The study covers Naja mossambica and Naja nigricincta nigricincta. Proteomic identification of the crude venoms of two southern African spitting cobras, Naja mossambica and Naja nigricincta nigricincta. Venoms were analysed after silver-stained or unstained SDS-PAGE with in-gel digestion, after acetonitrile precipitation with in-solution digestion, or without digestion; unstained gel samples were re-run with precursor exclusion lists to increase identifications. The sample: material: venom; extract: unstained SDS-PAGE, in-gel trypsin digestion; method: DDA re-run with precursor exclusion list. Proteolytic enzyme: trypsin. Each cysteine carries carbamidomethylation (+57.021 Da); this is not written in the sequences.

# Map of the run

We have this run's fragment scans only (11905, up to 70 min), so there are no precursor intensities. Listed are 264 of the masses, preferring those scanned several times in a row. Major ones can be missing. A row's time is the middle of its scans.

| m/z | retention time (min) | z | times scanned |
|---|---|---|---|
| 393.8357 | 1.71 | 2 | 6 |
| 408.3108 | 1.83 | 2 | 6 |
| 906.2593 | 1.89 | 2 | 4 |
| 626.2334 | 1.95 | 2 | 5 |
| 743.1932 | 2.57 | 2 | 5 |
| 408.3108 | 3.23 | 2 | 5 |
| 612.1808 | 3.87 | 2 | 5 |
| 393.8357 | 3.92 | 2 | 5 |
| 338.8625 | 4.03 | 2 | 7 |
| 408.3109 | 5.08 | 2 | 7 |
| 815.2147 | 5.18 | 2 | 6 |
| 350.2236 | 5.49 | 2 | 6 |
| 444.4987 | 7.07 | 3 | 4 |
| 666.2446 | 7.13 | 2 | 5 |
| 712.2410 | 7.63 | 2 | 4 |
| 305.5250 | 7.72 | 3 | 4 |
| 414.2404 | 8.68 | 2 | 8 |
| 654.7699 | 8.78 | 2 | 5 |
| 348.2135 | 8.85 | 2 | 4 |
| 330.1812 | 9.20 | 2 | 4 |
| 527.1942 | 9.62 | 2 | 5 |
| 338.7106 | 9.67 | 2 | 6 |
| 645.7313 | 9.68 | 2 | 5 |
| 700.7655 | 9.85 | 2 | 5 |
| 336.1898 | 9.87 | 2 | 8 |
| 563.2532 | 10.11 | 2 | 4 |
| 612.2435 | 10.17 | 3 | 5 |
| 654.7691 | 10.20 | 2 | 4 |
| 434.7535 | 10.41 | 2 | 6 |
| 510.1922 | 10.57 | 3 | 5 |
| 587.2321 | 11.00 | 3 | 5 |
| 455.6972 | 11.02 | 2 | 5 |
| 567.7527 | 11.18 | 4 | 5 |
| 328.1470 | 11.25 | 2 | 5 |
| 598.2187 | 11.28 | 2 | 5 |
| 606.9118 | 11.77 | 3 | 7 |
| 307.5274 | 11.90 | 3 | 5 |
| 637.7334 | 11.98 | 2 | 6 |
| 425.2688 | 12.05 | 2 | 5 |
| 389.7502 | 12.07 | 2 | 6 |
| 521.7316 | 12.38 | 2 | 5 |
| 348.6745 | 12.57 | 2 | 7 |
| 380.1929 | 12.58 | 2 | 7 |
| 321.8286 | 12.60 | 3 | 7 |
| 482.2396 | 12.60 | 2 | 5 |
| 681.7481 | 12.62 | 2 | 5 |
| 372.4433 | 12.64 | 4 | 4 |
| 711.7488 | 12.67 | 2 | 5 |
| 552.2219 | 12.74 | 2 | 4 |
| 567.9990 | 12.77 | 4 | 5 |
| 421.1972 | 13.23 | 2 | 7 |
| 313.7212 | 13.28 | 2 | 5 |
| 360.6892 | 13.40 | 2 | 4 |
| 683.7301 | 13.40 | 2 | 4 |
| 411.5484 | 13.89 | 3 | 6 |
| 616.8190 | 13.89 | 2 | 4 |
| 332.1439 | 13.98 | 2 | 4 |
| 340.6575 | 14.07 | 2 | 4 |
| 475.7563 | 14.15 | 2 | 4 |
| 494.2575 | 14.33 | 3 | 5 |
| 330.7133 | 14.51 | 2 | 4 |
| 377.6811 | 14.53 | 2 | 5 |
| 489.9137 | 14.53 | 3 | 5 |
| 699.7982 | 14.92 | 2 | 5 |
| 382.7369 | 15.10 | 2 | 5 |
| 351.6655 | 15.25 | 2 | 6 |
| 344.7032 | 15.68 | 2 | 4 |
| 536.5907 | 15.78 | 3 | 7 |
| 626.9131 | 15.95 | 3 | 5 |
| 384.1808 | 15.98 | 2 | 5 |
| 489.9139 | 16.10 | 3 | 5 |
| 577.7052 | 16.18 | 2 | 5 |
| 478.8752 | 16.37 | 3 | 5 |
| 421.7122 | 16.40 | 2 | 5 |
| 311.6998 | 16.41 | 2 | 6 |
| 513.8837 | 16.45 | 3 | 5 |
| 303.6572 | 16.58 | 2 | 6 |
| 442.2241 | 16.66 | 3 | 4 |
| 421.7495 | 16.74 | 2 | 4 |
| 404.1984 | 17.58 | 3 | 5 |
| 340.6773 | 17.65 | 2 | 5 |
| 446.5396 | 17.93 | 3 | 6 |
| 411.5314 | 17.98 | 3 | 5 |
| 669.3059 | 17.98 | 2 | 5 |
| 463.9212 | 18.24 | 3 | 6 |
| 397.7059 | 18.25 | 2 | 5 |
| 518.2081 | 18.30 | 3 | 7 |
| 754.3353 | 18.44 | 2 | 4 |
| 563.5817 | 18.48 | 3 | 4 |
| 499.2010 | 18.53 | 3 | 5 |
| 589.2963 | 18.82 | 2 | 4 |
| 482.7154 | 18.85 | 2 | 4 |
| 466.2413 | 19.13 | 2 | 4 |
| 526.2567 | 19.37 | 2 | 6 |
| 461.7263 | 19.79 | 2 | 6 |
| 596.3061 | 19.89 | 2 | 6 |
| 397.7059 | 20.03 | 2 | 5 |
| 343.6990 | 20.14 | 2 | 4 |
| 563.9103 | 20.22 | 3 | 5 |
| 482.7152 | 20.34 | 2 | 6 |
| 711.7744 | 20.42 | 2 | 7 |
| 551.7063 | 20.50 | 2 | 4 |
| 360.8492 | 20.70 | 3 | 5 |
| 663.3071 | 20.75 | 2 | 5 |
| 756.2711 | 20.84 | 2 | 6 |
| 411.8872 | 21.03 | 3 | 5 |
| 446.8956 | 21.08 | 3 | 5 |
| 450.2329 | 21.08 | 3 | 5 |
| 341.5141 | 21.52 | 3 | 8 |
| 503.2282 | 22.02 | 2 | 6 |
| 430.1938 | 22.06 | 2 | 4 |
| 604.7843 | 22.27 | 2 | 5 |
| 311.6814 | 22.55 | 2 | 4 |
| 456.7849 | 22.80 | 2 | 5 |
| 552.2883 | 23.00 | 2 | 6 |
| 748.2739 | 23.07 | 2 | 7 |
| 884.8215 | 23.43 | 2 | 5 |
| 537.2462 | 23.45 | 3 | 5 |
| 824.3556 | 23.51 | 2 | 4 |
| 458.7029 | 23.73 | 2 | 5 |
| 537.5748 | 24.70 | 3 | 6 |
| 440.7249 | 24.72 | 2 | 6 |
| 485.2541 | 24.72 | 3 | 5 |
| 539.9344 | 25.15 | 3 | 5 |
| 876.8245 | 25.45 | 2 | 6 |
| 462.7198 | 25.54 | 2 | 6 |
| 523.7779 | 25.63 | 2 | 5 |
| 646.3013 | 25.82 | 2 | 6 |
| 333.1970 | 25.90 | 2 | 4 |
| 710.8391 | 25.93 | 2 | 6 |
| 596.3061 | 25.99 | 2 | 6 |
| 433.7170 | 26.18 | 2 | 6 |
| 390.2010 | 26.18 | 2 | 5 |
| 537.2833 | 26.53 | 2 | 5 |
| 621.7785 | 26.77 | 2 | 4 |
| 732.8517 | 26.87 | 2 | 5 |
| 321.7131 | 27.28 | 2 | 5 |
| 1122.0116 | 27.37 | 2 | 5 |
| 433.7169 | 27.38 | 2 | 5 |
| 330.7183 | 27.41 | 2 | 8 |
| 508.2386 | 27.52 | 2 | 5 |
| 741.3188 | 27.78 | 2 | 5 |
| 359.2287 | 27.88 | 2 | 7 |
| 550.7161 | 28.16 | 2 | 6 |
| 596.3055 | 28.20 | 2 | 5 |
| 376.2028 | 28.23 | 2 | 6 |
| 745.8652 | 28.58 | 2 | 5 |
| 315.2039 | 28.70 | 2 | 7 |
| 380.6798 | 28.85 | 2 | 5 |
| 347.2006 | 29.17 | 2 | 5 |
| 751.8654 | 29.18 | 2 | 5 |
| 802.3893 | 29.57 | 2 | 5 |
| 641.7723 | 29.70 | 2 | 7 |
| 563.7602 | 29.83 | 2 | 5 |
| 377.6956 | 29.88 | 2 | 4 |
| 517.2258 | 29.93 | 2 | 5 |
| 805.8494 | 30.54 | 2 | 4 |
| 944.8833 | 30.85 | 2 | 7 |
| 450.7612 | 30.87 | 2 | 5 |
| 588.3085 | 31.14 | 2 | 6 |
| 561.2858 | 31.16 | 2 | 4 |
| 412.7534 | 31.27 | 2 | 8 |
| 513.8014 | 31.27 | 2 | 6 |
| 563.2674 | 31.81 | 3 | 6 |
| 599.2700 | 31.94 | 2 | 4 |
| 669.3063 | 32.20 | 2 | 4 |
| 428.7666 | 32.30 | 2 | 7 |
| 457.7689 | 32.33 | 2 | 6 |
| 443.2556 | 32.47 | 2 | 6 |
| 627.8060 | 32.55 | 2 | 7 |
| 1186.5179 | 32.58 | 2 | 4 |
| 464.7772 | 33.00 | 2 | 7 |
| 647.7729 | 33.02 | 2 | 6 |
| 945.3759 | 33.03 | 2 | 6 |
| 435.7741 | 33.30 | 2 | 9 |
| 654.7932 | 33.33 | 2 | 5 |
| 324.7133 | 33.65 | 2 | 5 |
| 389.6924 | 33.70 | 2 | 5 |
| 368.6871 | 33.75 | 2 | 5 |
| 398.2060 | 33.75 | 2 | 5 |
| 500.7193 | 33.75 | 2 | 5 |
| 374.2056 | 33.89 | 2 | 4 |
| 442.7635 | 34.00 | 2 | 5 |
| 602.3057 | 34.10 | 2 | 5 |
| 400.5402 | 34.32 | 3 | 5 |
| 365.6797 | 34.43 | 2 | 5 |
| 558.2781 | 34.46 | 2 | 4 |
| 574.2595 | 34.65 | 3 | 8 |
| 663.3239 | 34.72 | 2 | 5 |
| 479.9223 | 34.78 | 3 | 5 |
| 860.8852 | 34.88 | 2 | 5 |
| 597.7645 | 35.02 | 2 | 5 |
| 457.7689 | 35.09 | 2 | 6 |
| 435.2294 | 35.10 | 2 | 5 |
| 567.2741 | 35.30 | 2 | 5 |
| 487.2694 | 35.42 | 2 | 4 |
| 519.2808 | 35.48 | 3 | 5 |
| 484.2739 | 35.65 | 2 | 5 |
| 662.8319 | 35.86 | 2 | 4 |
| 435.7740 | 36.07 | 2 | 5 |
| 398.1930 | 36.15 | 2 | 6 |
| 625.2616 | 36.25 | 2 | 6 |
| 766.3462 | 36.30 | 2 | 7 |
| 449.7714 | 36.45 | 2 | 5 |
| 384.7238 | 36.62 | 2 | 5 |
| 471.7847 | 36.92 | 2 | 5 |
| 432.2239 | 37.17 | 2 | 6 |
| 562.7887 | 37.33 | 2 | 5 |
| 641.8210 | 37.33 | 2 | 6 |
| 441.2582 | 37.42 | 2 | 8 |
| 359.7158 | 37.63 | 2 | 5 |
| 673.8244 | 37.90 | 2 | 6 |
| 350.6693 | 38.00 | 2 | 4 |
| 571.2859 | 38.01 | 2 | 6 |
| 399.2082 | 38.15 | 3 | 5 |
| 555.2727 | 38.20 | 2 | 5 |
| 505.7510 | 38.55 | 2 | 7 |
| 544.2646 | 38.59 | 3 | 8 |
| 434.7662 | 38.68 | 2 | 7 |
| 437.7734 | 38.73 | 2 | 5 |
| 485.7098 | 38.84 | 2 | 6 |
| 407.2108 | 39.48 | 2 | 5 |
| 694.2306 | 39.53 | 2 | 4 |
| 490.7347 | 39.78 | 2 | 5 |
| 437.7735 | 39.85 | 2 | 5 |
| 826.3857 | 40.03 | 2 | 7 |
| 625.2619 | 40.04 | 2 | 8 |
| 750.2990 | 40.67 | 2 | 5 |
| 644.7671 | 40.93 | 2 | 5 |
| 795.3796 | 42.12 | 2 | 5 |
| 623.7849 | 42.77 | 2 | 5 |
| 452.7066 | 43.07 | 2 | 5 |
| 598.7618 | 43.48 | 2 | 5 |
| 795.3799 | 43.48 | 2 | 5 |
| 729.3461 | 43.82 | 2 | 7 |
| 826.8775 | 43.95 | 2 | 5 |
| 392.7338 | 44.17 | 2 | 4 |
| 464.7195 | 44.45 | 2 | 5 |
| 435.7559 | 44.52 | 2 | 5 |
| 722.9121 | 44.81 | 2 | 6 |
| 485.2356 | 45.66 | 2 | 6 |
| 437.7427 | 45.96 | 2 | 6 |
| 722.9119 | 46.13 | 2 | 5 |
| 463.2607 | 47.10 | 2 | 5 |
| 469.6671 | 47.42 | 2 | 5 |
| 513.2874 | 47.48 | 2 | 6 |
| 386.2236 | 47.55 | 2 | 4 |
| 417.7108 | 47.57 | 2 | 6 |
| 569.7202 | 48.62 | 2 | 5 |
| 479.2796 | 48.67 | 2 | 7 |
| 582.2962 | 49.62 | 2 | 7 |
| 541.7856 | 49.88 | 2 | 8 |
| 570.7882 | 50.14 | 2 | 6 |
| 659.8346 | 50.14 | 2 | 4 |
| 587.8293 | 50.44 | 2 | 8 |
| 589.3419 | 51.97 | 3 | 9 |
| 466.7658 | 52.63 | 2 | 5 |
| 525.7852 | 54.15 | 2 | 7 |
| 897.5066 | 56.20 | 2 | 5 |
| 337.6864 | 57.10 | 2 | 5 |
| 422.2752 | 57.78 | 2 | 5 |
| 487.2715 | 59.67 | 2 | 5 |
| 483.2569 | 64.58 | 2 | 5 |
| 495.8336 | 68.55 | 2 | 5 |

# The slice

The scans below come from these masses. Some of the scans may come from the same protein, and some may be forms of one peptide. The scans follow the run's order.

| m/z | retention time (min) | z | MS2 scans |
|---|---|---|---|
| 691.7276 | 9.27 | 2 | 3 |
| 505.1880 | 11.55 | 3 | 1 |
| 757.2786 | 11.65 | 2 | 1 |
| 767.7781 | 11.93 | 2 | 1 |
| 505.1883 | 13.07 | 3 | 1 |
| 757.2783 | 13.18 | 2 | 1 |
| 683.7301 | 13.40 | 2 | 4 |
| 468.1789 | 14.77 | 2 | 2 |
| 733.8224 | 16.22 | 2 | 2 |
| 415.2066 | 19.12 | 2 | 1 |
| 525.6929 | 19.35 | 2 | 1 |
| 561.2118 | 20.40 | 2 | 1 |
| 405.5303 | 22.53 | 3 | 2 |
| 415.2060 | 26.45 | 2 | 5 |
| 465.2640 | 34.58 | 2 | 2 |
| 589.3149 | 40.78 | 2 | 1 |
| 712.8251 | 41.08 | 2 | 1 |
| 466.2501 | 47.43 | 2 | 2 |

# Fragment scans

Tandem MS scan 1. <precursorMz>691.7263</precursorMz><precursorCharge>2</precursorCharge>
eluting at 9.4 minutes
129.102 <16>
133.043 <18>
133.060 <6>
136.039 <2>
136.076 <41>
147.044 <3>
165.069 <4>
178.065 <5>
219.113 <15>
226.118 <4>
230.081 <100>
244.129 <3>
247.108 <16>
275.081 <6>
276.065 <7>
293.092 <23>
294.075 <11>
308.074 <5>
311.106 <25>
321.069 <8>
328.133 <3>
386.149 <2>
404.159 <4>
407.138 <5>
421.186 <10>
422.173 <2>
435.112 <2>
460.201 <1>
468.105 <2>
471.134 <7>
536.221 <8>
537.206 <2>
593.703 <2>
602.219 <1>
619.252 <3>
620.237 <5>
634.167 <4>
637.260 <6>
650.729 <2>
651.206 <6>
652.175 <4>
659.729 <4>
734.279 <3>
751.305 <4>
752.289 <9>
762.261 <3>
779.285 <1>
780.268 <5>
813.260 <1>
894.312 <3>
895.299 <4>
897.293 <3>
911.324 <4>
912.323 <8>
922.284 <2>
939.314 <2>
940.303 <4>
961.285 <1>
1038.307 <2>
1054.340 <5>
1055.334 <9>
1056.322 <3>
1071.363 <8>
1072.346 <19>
Peptide call: YM[Oxidation]CCN[Deamidated]TDKCN
Match confidence: 99%
Fragment ions:
immonium C(cam) 133.043
y1 133.060
immonium Y 136.076
int DK 244.129
b2-CH4SO 247.108
y2-H2O 275.081
y2-NH3 276.065
y2 293.092
int M[Oxidation]C 308.074
b2 311.106
int CC 321.069
y3-NH3 404.159
b3-CH4SO 407.138
y3 421.186
int N[Deamidated]TDK 460.201
int M[Oxidation]CC 468.105
b3 471.134
y4 536.221
y5-H2O 619.252
y5-NH3 620.237
y5 637.260
precursor-CH4SO^2 659.729
y6-H2O 734.279
y6 752.289
y7-H2O 894.312
y7-NH3 895.299
y7 912.323
y8-H2O 1054.340
y8-NH3 1055.334
y8 1072.346

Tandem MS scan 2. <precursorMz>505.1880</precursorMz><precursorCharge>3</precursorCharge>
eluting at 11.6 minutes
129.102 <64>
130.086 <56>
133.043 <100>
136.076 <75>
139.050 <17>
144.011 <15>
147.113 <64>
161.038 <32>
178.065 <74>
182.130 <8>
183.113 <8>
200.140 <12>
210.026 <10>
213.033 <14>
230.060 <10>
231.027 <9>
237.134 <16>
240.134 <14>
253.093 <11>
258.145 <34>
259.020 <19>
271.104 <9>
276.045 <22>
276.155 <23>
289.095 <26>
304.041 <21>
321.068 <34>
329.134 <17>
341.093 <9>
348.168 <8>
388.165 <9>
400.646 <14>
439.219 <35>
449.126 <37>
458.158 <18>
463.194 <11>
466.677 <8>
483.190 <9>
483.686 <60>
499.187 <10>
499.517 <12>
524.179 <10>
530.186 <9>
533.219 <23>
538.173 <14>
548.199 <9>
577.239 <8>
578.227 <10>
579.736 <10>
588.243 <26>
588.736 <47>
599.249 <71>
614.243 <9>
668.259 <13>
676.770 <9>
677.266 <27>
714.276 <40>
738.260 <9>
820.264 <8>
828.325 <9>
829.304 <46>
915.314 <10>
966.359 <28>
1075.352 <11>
Peptide call: CCQVHDN[Deamidated]CYEK
Match confidence: 99%
Fragment ions:
y1-H2O 129.102
y1-NH3 130.086
a1 133.043
immonium Y 136.076
y1 147.113
int VH 237.134
int HD 253.093
y2-H2O 258.145
y2 276.155
int CQ 289.095
b2 321.068
int CQV 388.165
b6^2 400.646
y3 439.219
b3 449.126
b7^2 458.158
y7^2 483.686
precursor-H2O^3 499.187
precursor-NH3^3 499.517
b4-H2O 530.186
y8^2 533.219
b8^2 538.173
b4 548.199
y9-H2O^2 588.243
y9-NH3^2 588.736
y4 599.249
y10-H2O^2 668.259
y10^2 677.266
y5 714.276
y6 829.304
b7 915.314
y7 966.359

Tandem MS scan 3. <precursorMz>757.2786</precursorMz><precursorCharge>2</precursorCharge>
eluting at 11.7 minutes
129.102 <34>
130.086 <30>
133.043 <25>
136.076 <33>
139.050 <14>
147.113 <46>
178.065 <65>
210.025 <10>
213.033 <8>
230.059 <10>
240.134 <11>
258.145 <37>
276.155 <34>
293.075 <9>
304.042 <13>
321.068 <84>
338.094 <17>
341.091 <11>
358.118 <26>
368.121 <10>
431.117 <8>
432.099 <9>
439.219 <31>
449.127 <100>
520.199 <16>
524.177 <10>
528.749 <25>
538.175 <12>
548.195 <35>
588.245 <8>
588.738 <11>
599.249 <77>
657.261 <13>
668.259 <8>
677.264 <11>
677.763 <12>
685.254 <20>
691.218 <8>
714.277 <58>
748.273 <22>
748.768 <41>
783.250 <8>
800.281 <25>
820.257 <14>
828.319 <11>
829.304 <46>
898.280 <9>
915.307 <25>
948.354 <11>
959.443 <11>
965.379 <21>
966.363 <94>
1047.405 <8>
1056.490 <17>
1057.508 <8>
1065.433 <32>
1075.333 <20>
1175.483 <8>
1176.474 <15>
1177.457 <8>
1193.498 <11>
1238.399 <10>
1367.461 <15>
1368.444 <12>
Same neutral mass as scan 2, at another charge and at about the same time. Recurring here: scan 2's y1, y2, y3, y4, y5, y6, y7 and y10^2.
Peptide call: CCQVHDN[Deamidated]CYEK
Match confidence: 99%
Fragment ions:
y1-H2O 129.102
y1-NH3 130.086
a1 133.043
immonium Y 136.076
y1 147.113
y2-H2O 258.145
y2 276.155
a2 293.075
b2 321.068
int HDN[Deamidated] 368.121
b3-H2O 431.117
b3-NH3 432.099
y3 439.219
b3 449.127
a4 520.199
b8^2 538.175
b4 548.195
y9-H2O^2 588.245
y9-NH3^2 588.738
y4 599.249
a5 657.261
y10-H2O^2 668.259
y10^2 677.264
y10^2+i 677.763
b5 685.254
y5 714.277
precursor-H2O^2 748.273
precursor-NH3^2 748.768
b6-NH3 783.250
b6 800.281
y6 829.304
b7-NH3 898.280
b7 915.307
y7-H2O 948.354
y7 966.363
y8 1065.433
b8 1075.333
y9-H2O 1175.483
y9-NH3 1176.474
y9 1193.498
b9 1238.399

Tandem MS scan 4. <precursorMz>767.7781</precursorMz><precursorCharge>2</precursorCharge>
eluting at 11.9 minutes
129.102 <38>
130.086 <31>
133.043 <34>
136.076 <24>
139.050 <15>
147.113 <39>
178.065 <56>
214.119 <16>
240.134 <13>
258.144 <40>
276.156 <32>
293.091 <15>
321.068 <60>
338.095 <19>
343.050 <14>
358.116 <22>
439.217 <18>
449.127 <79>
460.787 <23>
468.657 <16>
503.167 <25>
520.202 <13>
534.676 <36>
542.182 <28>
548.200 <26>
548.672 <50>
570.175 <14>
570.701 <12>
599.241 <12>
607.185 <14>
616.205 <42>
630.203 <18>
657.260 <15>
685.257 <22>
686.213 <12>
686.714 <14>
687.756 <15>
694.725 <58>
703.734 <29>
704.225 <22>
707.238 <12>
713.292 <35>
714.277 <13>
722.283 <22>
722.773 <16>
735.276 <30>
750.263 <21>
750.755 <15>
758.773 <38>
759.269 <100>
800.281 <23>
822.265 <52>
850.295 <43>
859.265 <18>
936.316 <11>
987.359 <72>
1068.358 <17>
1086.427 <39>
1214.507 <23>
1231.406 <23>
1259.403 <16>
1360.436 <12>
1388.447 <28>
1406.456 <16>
Relative to scan 3, this peptide measures about 21.00 Da heavier. Recurring here: that scan's b2, b3, b4, b5, y1, y2 and y3. Shifted by that mass, divided by the ion's charge: that scan's b7 to 936.316, b8^2 to 548.672, b9 to 1259.403, y6 to 850.295, y7 to 987.359.
Peptide call: CCQVHDNCYEK with a sodium ion in place of a proton (+21.982 Da) (unlocalised)
Match confidence: 90%
Fragment ions:
y1-H2O 129.102
y1-NH3 130.086
a1 133.043
immonium Y 136.076
y1 147.113
y2-H2O 258.144
y2 276.156
b2 321.068
y3 439.217
b3 449.127
b7^2 468.657
a4 520.202
b4 548.200
b8^2 548.672
b9^2 630.203
a5 657.260
b5 685.257
b10-NH3^2 686.213
b10-NH3^2+i 686.714
y10^2 687.756
b10^2 694.725
y5 713.292
precursor-H2O^2 758.773
precursor-NH3^2 759.269
b6 822.265
y6 850.295
b7 936.316
y7 987.359
y8 1086.427
a9 1231.406
b9 1259.403
b10 1388.447

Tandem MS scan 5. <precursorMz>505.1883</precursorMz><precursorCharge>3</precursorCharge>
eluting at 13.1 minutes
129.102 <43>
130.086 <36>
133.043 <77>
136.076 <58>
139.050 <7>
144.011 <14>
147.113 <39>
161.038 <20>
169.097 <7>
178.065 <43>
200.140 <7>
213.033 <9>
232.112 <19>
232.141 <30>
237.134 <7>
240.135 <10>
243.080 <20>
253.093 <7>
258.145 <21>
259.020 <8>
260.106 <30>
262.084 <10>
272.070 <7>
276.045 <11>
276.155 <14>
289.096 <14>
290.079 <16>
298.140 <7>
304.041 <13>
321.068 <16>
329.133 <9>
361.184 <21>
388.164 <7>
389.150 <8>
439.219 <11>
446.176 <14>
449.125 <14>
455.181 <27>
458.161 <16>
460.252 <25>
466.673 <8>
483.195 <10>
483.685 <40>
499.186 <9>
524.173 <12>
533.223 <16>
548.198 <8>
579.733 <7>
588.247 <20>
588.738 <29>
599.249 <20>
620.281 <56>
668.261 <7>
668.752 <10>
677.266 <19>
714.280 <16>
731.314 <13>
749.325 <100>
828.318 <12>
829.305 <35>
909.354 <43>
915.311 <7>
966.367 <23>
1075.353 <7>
The same neutral mass as scan 3, in a different charge state. The peaks in common include scan 3's y1, y2, y3, y4, y5, y6, y7 and y10^2.
Peptide call: CCQVHDN[Deamidated]CYEK
Match confidence: 99%
Fragment ions:
y1-H2O 129.102
y1-NH3 130.086
a1 133.043
immonium Y 136.076
y1 147.113
int VH 237.134
int HD 253.093
y2-H2O 258.145
y2 276.155
int CQ 289.096
b2 321.068
int CQV 388.164
y3 439.219
b3 449.125
b7^2 458.161
y7^2 483.685
precursor-H2O^3 499.186
y8^2 533.223
b4 548.198
y9-H2O^2 588.247
y9-NH3^2 588.738
y4 599.249
y10-H2O^2 668.261
y10-NH3^2 668.752
y10^2 677.266
y5 714.280
y6 829.305
b7 915.311
y7 966.367
b8 1075.353

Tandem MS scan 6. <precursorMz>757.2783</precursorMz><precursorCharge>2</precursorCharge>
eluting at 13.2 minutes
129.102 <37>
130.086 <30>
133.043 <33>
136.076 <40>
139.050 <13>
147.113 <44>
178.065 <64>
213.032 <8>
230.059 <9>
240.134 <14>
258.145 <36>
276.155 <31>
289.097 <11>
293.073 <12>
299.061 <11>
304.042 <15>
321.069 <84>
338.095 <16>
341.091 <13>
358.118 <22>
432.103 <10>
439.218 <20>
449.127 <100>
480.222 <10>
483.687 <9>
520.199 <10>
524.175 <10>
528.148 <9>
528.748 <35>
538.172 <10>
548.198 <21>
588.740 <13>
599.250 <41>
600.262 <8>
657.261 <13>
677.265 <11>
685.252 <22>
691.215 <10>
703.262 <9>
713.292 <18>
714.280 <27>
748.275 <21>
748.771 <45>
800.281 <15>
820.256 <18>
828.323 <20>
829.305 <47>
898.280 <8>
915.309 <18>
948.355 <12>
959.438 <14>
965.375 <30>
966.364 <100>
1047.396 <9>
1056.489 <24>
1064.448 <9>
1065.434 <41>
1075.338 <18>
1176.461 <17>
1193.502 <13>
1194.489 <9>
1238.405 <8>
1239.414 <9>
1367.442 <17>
Same neutral mass as scan 2, at another charge, but 2 min later. Recurring here: scan 2's y2, y3, y4, y5, y6, y7, y7^2 and y10^2.
Peptide call: CCQVHDN[Deamidated]CYEK
Match confidence: 99%
Fragment ions:
y1-H2O 129.102
y1-NH3 130.086
a1 133.043
immonium Y 136.076
y1 147.113
y2-H2O 258.145
y2 276.155
int CQ 289.097
a2 293.073
b2 321.069
b3-NH3 432.103
y3 439.218
b3 449.127
int QVHD 480.222
y7^2 483.687
a4 520.199
int HDN[Deamidated]C 528.148
b8^2 538.172
b4 548.198
y9-NH3^2 588.740
y4 599.250
a5 657.261
y10^2 677.265
b5 685.252
y5 714.280
precursor-H2O^2 748.275
precursor-NH3^2 748.771
b6 800.281
y6 829.305
b7-NH3 898.280
b7 915.309
y7-H2O 948.355
y7 966.364
y8 1065.434
b8 1075.338
y9-NH3 1176.461
y9 1193.502
b9 1238.405
b9+i 1239.414
b10 1367.442

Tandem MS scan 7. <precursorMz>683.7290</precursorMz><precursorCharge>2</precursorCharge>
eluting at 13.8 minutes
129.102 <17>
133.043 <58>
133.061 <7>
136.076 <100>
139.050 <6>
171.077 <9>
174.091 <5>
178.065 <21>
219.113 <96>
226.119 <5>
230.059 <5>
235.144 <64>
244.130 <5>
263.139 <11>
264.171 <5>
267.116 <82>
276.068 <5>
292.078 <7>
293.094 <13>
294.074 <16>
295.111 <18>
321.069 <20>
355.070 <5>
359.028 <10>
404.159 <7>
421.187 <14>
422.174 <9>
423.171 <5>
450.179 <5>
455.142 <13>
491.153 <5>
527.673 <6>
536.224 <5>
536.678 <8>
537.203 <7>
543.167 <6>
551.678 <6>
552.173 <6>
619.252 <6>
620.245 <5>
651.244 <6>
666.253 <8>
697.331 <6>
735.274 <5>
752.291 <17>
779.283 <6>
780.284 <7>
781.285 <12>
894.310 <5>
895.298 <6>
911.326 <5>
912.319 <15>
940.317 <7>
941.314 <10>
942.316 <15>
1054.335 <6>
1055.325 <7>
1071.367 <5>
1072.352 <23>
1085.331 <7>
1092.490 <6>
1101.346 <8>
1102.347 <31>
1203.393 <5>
Against scan 1, the neutral mass is about 15.99 Da lighter. Shared peaks include scan 1's y1, y2, y3, y6, y7 and y8. Shifted by that mass: that scan's b2 to 295.111, b3 to 455.142.
Peptide call: YMCCN[Deamidated]TDKCN
Match confidence: 90%
Fragment ions:
immonium C(cam) 133.043
y1 133.061
immonium Y 136.076
int DK 244.130
a2 267.116
y2-NH3 276.068
int MC 292.078
y2 293.094
b2 295.111
int CC 321.069
y3-NH3 404.159
y3 421.187
b3 455.142
y8-H2O^2 527.673
y8^2 536.678
y5-H2O 619.252
y6 752.291
y7-H2O 894.310
y7-NH3 895.298
y7 912.319
y8-H2O 1054.335
y8-NH3 1055.325
y8 1072.352
y9 1203.393

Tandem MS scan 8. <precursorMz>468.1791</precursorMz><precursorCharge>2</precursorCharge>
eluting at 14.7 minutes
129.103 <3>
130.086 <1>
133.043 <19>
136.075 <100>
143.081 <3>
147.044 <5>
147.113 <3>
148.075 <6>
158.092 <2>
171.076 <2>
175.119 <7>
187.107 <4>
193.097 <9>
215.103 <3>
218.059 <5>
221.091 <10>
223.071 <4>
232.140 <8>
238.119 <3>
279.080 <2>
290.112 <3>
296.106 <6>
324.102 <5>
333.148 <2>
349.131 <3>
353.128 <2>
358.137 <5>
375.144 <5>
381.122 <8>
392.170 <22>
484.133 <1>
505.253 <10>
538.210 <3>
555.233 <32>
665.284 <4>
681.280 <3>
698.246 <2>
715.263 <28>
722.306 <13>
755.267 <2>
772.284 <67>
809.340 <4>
Peptide call: YGCYCGR
Match confidence: 99%
Fragment ions:
immonium C(cam) 133.043
immonium Y 136.075
y1-NH3 158.092
y1 175.119
a2 193.097
int GC 218.059
b2 221.091
y2 232.140
int CY-CO 296.106
int CY 324.102
a3 353.128
y5^2 358.137
y3-NH3 375.144
b3 381.122
y3 392.170
int CYC 484.133
y4-NH3 538.210
y4 555.233
y5 715.263
y6 772.284

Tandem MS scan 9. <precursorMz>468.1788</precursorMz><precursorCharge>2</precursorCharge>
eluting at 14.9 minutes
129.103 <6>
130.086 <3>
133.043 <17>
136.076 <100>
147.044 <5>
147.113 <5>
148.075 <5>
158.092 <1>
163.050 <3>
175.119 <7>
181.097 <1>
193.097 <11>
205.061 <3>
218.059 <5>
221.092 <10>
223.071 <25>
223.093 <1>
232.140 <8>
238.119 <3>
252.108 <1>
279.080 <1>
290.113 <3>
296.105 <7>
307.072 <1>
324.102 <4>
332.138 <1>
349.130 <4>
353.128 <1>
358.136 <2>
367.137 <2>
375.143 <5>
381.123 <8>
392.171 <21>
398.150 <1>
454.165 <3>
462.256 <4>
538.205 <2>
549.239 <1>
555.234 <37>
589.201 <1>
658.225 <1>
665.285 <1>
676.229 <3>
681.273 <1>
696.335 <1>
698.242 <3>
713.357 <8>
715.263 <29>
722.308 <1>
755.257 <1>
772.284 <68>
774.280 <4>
The same precursor as scan 8 and at about the same time. Shared peaks include that scan's b3, y1, y2, y3, y4, y5, y5^2 and y6.
Peptide call: YGCYCGR
Match confidence: 99%
Fragment ions:
immonium C(cam) 133.043
immonium Y 136.076
y1-NH3 158.092
y1 175.119
a2 193.097
int GC 218.059
b2 221.092
y2 232.140
int CY-CO 296.105
int CY 324.102
a3 353.128
y5^2 358.136
y3-NH3 375.143
b3 381.123
y3 392.171
y4-NH3 538.205
y4 555.234
y5-NH3 698.242
y5 715.263
y6-NH3 755.257
y6 772.284

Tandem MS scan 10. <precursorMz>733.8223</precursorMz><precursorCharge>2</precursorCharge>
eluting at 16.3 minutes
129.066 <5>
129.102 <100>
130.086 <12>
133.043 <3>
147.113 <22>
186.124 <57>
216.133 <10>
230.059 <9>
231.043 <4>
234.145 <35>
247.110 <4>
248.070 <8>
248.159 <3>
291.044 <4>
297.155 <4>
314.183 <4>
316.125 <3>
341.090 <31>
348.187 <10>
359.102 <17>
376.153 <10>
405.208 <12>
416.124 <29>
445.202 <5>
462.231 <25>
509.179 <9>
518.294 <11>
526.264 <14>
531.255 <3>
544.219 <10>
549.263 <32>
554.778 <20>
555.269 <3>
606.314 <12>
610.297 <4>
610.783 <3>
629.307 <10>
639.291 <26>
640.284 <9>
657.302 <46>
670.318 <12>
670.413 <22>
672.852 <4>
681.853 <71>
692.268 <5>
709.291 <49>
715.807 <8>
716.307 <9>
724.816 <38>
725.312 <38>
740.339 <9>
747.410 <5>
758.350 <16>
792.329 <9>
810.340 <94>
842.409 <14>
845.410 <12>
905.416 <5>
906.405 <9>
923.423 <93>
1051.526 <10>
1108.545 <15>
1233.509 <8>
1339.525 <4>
Peptide call: CSQ[Ammonia-loss]GKLTCSGGNSK
Match confidence: 75%
Also possible: anything else (prob. 25%)
Fragment ions:
y1-H2O 129.102
y1-NH3 130.086
a1 133.043
y1 147.113
int GK 186.124
y2-H2O 216.133
b2-H2O 230.059
y2 234.145
b2 248.070
int Q[Ammonia-loss]GK 297.155
int SGGN 316.125
b3-H2O 341.090
y3 348.187
b3 359.102
y4 405.208
b4 416.124
y5-NH3 445.202
y5 462.231
y10^2 526.264
y6-H2O 531.255
b5 544.219
y6 549.263
y11^2 554.778
y12^2 610.297
a6 629.307
b6-H2O 639.291
b6 657.302
y7-NH3 692.268
y7 709.291
precursor-H2O^2 724.816
precursor-NH3^2 725.312
b7-H2O 740.339
b7 758.350
y8-H2O 792.329
y8 810.340
y9-H2O 905.416
y9-NH3 906.405
y9 923.423
y10 1051.526
y11 1108.545
b12 1233.509

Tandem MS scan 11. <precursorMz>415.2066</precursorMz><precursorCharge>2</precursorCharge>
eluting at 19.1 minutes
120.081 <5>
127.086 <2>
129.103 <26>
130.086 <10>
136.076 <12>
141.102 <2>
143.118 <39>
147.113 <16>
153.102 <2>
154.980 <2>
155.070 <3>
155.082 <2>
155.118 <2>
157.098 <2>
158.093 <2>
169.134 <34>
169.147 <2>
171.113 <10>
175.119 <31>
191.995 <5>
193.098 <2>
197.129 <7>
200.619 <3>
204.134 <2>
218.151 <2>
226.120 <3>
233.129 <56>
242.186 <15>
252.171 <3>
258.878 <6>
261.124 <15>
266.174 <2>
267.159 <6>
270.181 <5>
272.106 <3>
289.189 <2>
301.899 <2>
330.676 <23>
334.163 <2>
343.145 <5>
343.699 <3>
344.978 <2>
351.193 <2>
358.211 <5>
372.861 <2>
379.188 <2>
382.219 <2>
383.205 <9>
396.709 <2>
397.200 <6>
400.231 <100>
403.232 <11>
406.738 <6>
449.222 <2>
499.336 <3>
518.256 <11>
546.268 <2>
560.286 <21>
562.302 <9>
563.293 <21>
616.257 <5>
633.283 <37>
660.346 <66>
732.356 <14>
Peptide call: PVDDLDR
Match confidence: 98%
Fragment ions:
y1-NH3 158.093
a2 169.134
y1 175.119
b2 197.129
y3 403.232
y4 518.256
y5-NH3 616.257
y5 633.283
y6 732.356

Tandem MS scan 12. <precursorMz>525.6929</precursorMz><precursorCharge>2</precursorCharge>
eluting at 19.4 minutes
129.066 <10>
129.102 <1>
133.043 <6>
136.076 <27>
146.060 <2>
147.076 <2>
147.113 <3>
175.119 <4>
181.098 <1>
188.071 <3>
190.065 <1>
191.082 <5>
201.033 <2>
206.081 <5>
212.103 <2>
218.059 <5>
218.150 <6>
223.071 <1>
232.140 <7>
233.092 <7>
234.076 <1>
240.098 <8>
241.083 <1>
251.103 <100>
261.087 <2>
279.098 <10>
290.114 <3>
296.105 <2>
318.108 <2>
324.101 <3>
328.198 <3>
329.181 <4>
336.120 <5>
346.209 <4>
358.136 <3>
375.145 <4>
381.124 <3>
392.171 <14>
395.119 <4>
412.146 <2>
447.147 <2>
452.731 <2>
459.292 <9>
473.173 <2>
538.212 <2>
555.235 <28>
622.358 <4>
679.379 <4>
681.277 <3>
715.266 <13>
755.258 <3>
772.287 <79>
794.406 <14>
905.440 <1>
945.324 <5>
Relative to scan 8, the neutral mass is about 115.03 Da heavier. Recurring here: that scan's y1, y2, y3, y4, y5, y5^2 and y6. Moved by the same mass: that scan's b2 to 336.120 (b3 here).
Peptide call: DYGCYCGR
Match confidence: 99%
Fragment ions:
immonium C(cam) 133.043
immonium Y 136.076
y1 175.119
int GC-CO 190.065
int GC 218.059
y2 232.140
a2 251.103
b2-H2O 261.087
b2 279.098
int CY-CO 296.105
b3-H2O 318.108
int CY 324.101
b3 336.120
y5^2 358.136
y3-NH3 375.145
int YGC 381.124
y3 392.171
y4-NH3 538.212
y4 555.235
y5 715.266
y6-NH3 755.258
y6 772.287

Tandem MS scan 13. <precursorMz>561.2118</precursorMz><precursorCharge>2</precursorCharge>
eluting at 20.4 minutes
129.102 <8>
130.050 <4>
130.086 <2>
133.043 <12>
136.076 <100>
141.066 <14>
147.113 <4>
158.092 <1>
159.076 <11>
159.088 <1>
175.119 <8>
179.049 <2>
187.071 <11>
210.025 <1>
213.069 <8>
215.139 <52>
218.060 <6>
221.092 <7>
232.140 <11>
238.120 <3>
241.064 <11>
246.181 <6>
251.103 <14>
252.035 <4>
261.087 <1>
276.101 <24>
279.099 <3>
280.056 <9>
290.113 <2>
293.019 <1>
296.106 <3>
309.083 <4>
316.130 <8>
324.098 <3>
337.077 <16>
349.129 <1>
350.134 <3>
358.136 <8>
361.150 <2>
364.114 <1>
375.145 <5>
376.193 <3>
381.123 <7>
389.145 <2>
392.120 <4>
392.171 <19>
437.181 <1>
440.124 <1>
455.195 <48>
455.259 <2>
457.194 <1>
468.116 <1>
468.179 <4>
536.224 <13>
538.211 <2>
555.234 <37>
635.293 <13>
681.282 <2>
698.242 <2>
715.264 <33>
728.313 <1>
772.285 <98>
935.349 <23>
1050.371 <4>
Relative to scan 12, this peptide measures about 71.04 Da heavier. The peaks in common include that scan's y1, y2, y3, y4, y5, y5^2 and y6. Moved by the same mass: scan 12's b2 to 350.134 (b3 here).
Peptide call: ADYGCYCGR
Match confidence: 99%
Fragment ions:
immonium C(cam) 133.043
immonium Y 136.076
y1-NH3 158.092
a2 159.076
y1 175.119
b2 187.071
int GC 218.060
int YG 221.092
y2 232.140
int DY-CO 251.103
int DY 279.099
int CY-CO 296.106
int CY 324.098
b3 350.134
y5^2 358.136
y3-NH3 375.145
int YGC 381.123
b4-H2O 389.145
y3 392.171
y7^2 468.179
y4-NH3 538.211
y4 555.234
y5-NH3 698.242
y5 715.264
y6 772.285
y7 935.349
y8 1050.371

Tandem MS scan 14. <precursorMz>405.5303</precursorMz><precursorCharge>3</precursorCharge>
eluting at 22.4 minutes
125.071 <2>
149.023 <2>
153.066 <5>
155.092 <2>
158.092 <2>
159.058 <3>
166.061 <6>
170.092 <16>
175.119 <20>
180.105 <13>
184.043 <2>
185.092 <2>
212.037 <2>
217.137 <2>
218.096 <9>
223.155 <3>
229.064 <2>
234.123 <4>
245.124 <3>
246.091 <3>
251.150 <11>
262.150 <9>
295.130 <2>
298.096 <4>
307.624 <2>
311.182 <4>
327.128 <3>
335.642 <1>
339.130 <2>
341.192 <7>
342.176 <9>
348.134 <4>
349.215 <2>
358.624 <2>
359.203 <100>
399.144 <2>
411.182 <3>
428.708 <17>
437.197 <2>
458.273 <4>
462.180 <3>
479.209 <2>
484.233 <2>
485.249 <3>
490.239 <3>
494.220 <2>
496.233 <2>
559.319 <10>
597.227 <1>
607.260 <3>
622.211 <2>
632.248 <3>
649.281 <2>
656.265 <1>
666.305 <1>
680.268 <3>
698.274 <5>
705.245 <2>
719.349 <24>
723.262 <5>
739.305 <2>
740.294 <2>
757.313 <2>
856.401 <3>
Peptide call: NMIHCTVPSR
Match confidence: 99%
Fragment ions:
y1-NH3 158.092
y1 175.119
y3^2 180.105
int PS 185.092
a2 218.096
int IH-CO 223.155
b2-NH3 229.064
y2-NH3 245.124
b2 246.091
int IH 251.150
y2 262.150
int HC 298.096
y3-H2O 341.192
y3-NH3 342.176
y3 359.203
int HCT 399.144
int IHC 411.182
y7^2 428.708
y4 458.273
b4-NH3 479.209
y8^2 485.249
b4 496.233
y5 559.319
b5 656.265
y6 719.349
b6-H2O 739.305
b6 757.313
y7 856.401

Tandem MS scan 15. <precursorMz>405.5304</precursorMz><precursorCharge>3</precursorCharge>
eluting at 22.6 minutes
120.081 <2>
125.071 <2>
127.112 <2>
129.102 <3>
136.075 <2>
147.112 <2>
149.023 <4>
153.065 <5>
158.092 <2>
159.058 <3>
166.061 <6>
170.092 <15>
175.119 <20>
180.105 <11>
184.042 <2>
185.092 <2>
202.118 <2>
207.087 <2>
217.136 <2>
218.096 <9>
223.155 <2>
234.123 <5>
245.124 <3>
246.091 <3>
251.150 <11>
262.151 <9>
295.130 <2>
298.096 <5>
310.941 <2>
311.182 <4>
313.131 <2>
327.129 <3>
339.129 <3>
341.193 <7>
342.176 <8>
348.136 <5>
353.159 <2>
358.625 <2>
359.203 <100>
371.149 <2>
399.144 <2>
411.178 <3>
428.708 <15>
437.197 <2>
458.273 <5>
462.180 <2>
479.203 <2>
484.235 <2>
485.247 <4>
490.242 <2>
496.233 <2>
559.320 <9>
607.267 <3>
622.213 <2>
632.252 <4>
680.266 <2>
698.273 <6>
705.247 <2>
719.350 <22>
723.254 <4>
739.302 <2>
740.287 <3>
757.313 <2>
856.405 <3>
The same precursor as scan 14 and at about the same time. Shared peaks include that scan's y3, y3^2, y4, y5, y6, y7, y7^2 and y8^2.
Peptide call: NMIHCTVPSR
Match confidence: 99%
Fragment ions:
y1-NH3 158.092
y1 175.119
y3^2 180.105
int PS 185.092
a2 218.096
int IH-CO 223.155
y2-NH3 245.124
b2 246.091
int IH 251.150
y2 262.151
int HC 298.096
y3-H2O 341.193
y3-NH3 342.176
y3 359.203
int HCT 399.144
int IHC 411.178
y7^2 428.708
y4 458.273
b4-NH3 479.203
y8^2 485.247
b4 496.233
y5 559.320
y6 719.350
b6-H2O 739.302
b6-NH3 740.287
b6 757.313
y7 856.405

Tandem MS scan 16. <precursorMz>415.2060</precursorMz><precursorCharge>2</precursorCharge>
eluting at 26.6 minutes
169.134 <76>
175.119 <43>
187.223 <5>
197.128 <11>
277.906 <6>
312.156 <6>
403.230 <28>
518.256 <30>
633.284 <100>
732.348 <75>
Same precursor as scan 11, but 8 min later. Shared peaks include scan 11's b2, y1, y3, y4, y5 and y6.
Peptide call: PVDDLDR
Match confidence: 99%
Fragment ions:
a2 169.134
y1 175.119
b2 197.128
b3 312.156
y3 403.230
y4 518.256
y5 633.284
y6 732.348

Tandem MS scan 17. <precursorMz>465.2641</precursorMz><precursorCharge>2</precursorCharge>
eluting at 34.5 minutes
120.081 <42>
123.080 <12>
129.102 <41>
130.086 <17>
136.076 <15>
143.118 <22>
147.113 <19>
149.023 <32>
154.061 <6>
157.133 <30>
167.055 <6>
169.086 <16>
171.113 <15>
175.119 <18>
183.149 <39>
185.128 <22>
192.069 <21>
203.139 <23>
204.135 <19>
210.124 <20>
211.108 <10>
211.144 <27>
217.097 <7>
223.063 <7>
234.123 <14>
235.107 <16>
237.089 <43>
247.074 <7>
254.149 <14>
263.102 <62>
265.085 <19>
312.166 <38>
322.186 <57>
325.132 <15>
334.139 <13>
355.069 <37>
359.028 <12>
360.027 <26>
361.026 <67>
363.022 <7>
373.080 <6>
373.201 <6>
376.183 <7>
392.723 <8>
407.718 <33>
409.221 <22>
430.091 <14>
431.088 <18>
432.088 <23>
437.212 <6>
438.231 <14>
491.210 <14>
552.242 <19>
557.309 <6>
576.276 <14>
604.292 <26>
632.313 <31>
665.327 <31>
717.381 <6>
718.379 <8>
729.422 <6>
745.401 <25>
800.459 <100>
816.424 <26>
Peptide call: IPIIDGDGK as its M+2 isotope
Match confidence: 90%
Fragment ions:
y1-H2O 129.102
y1-NH3 130.086
y1 147.113
a2 183.149
y2 204.135
b2 211.144
y4 376.183
y8^2 407.718
y5 491.210
y6 604.292
y7 717.381
y7+i 718.379

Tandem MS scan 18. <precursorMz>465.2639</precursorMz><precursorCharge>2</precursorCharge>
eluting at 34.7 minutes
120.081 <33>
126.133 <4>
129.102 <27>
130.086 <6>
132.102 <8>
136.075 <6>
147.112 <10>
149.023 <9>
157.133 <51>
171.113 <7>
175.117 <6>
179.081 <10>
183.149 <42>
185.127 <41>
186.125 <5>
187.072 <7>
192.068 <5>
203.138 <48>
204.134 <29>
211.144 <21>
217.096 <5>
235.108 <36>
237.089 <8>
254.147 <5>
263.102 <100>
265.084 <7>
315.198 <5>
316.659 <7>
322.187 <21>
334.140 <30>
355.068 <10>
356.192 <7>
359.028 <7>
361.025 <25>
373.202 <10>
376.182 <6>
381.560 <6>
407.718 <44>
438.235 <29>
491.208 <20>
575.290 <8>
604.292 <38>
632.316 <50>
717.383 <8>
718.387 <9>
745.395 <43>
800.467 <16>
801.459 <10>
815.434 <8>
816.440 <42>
Peptide call: IPIIDGDGK as its M+2 isotope
Match confidence: 99%
Fragment ions:
y1-H2O 129.102
y1-NH3 130.086
y1 147.112
a2 183.149
y2-H2O 186.125
y2 204.134
b2 211.144
y4 376.182
y8^2 407.718
y5 491.208
y6 604.292
y7 717.383
y7+i 718.387

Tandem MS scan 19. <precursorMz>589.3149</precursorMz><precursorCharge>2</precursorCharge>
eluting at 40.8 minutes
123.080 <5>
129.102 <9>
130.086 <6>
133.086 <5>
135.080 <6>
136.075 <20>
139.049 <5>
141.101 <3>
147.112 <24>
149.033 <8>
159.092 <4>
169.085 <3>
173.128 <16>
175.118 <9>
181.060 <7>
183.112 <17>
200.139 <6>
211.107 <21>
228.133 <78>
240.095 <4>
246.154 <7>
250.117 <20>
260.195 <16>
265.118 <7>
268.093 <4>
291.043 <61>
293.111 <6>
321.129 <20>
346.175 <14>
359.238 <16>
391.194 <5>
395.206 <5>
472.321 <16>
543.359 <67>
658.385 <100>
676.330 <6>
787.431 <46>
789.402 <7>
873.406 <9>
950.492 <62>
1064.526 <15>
Peptide call: INYEN[Deamidated]ALLAR
Match confidence: 99%
Fragment ions:
immonium Y 136.075
y1 175.118
a2 200.139
b2-NH3 211.107
b2 228.133
y2 246.154
int YE-CO 265.118
int YE 293.111
y3 359.238
b3 391.194
y4 472.321
y5 543.359
y6 658.385
y7 787.431
y8 950.492
y9 1064.526

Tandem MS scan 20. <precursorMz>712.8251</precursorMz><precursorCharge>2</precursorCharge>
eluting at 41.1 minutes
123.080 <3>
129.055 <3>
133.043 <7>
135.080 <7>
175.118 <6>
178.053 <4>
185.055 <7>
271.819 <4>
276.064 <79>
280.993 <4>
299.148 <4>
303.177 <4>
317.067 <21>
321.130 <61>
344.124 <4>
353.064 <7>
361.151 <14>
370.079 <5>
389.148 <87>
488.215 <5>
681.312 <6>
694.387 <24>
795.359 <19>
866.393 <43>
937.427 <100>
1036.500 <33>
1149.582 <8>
Peptide call: CDLVAANCFAGAR
Match confidence: 99%
Fragment ions:
a1 133.043
y1 175.118
b2 276.064
y3 303.177
a3 361.151
b3 389.148
b4 488.215
y6 681.312
y7 795.359
y8 866.393
y9 937.427
y10 1036.500
y11 1149.582

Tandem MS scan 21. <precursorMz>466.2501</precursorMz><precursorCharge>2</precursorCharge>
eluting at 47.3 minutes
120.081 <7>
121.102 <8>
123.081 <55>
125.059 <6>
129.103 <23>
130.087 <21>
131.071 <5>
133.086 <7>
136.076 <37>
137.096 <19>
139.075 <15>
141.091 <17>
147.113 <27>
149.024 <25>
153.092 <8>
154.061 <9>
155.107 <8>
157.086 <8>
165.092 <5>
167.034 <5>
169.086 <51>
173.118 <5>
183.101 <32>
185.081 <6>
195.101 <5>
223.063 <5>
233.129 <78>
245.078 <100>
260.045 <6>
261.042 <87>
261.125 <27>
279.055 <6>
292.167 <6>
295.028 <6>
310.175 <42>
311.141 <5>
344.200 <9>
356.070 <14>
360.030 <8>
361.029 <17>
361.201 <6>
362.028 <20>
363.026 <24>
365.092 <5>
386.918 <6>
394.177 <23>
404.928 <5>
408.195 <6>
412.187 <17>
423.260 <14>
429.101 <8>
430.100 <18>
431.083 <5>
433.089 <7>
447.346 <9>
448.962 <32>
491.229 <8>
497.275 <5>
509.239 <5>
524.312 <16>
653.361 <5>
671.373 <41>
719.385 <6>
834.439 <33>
Peptide call: PYFTLYK
Match confidence: 99%
Fragment ions:
immonium F 120.081
y1-H2O 129.103
y1-NH3 130.087
immonium Y 136.076
y1 147.113
a2 233.129
b2 261.125
y2-H2O 292.167
y2 310.175
int YFT-H2O 394.177
b3 408.195
int YFT 412.187
y3 423.260
b4-H2O 491.229
b4 509.239
y4 524.312
y5-H2O 653.361
y5 671.373
y6 834.439

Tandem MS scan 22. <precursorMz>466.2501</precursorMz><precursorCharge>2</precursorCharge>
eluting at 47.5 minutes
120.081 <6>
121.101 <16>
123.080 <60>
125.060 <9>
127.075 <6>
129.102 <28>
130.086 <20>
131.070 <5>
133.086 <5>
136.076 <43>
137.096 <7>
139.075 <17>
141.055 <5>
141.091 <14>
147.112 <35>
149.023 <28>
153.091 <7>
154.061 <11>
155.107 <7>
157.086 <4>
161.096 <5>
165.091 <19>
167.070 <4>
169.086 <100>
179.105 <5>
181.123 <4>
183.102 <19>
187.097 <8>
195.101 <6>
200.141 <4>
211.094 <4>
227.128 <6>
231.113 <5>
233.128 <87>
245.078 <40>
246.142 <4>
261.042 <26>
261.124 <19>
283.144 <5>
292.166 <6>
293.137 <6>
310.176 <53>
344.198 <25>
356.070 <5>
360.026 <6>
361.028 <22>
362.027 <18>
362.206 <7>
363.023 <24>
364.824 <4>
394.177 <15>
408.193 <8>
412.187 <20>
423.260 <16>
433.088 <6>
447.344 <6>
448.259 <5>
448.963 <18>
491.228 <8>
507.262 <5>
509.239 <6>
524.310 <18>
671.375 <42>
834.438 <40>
The same precursor as scan 21 and at about the same time. The peaks in common include scan 21's b3, b4, y1, y2, y3, y4, y5 and y6.
Peptide call: PYFTLYK
Match confidence: 99%
Fragment ions:
immonium F 120.081
y1-H2O 129.102
y1-NH3 130.086
immonium Y 136.076
y1 147.112
a2 233.128
b2 261.124
y2-H2O 292.166
y2 310.176
int FTL-H2O 344.198
int FTL 362.206
int YFT-H2O 394.177
b3 408.193
int YFT 412.187
y3 423.260
b4-H2O 491.228
b4 509.239
y4 524.310
y5 671.375
y6 834.438

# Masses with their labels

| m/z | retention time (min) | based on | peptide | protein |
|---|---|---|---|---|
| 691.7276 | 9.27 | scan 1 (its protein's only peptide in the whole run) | YM[Oxidation]CCN[Deamidated]TDKCN | Cytotoxin 2 (P01469) (rests on one peptide) |
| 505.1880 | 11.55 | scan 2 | CCQVHDN[Deamidated]CYEK | Basic phospholipase A2 CM-III (P00604) |
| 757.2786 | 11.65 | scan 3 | CCQVHDN[Deamidated]CYEK | Basic phospholipase A2 CM-III (P00604) |
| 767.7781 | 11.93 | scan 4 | CCQVHDNCYEK with a sodium ion in place of a proton (+21.982 Da); the site is not settled | Basic phospholipase A2 CM-III (P00604) |
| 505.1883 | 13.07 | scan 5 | CCQVHDN[Deamidated]CYEK | Basic phospholipase A2 CM-III (P00604) |
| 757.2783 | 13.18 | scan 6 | CCQVHDN[Deamidated]CYEK | Basic phospholipase A2 CM-III (P00604) |
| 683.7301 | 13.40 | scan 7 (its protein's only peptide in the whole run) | YMCCN[Deamidated]TDKCN | Cytotoxin 2 (P01469) (rests on one peptide) |
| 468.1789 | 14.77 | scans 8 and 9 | YGCYCGR | Basic phospholipase A2 CM-III (P00604) |
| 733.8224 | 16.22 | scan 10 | CSQ[Ammonia-loss]GKLTCSGGNSK (uncertain) | Basic phospholipase A2 CM-III (P00604), if the peptide is right |
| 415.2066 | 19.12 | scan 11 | PVDDLDR | Basic phospholipase A2 CM-III (P00604) |
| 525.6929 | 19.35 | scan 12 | DYGCYCGR | Basic phospholipase A2 CM-III (P00604) |
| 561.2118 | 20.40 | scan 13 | ADYGCYCGR | Basic phospholipase A2 CM-III (P00604) |
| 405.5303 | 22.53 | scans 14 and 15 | NMIHCTVPSR | Basic phospholipase A2 CM-III (P00604) |
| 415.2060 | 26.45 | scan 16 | PVDDLDR | Basic phospholipase A2 CM-III (P00604) |
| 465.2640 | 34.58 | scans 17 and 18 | IPIIDGDGK as its M+2 isotope | Complement C3 (A0A8C7DXB0) |
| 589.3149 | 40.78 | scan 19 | INYEN[Deamidated]ALLAR | Complement C3 (A0A8C7DXB0) |
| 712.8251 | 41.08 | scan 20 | CDLVAANCFAGAR | Basic phospholipase A2 CM-III (P00604) |
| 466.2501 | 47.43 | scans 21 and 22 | PYFTLYK | Basic phospholipase A2 CM-III (P00604) |

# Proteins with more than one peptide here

- Scans 2, 3, 4, 5, 6, 8, 9, 11, 12, 13, 14, 15, 16, 20, 21 and 22: 8 peptides of Basic phospholipase A2 CM-III (P00604, Naja mossambica). These scans cover residues 7-16, 22-30, 36-53, 61-67 and 91-103 of its 118 residues. Scan 10 may belong here too.
- Scans 17, 18 and 19: 2 peptides of Complement C3 (A0A8C7DXB0, Naja naja). These scans cover residues 264-272 and 1147-1156 of its 1497 residues.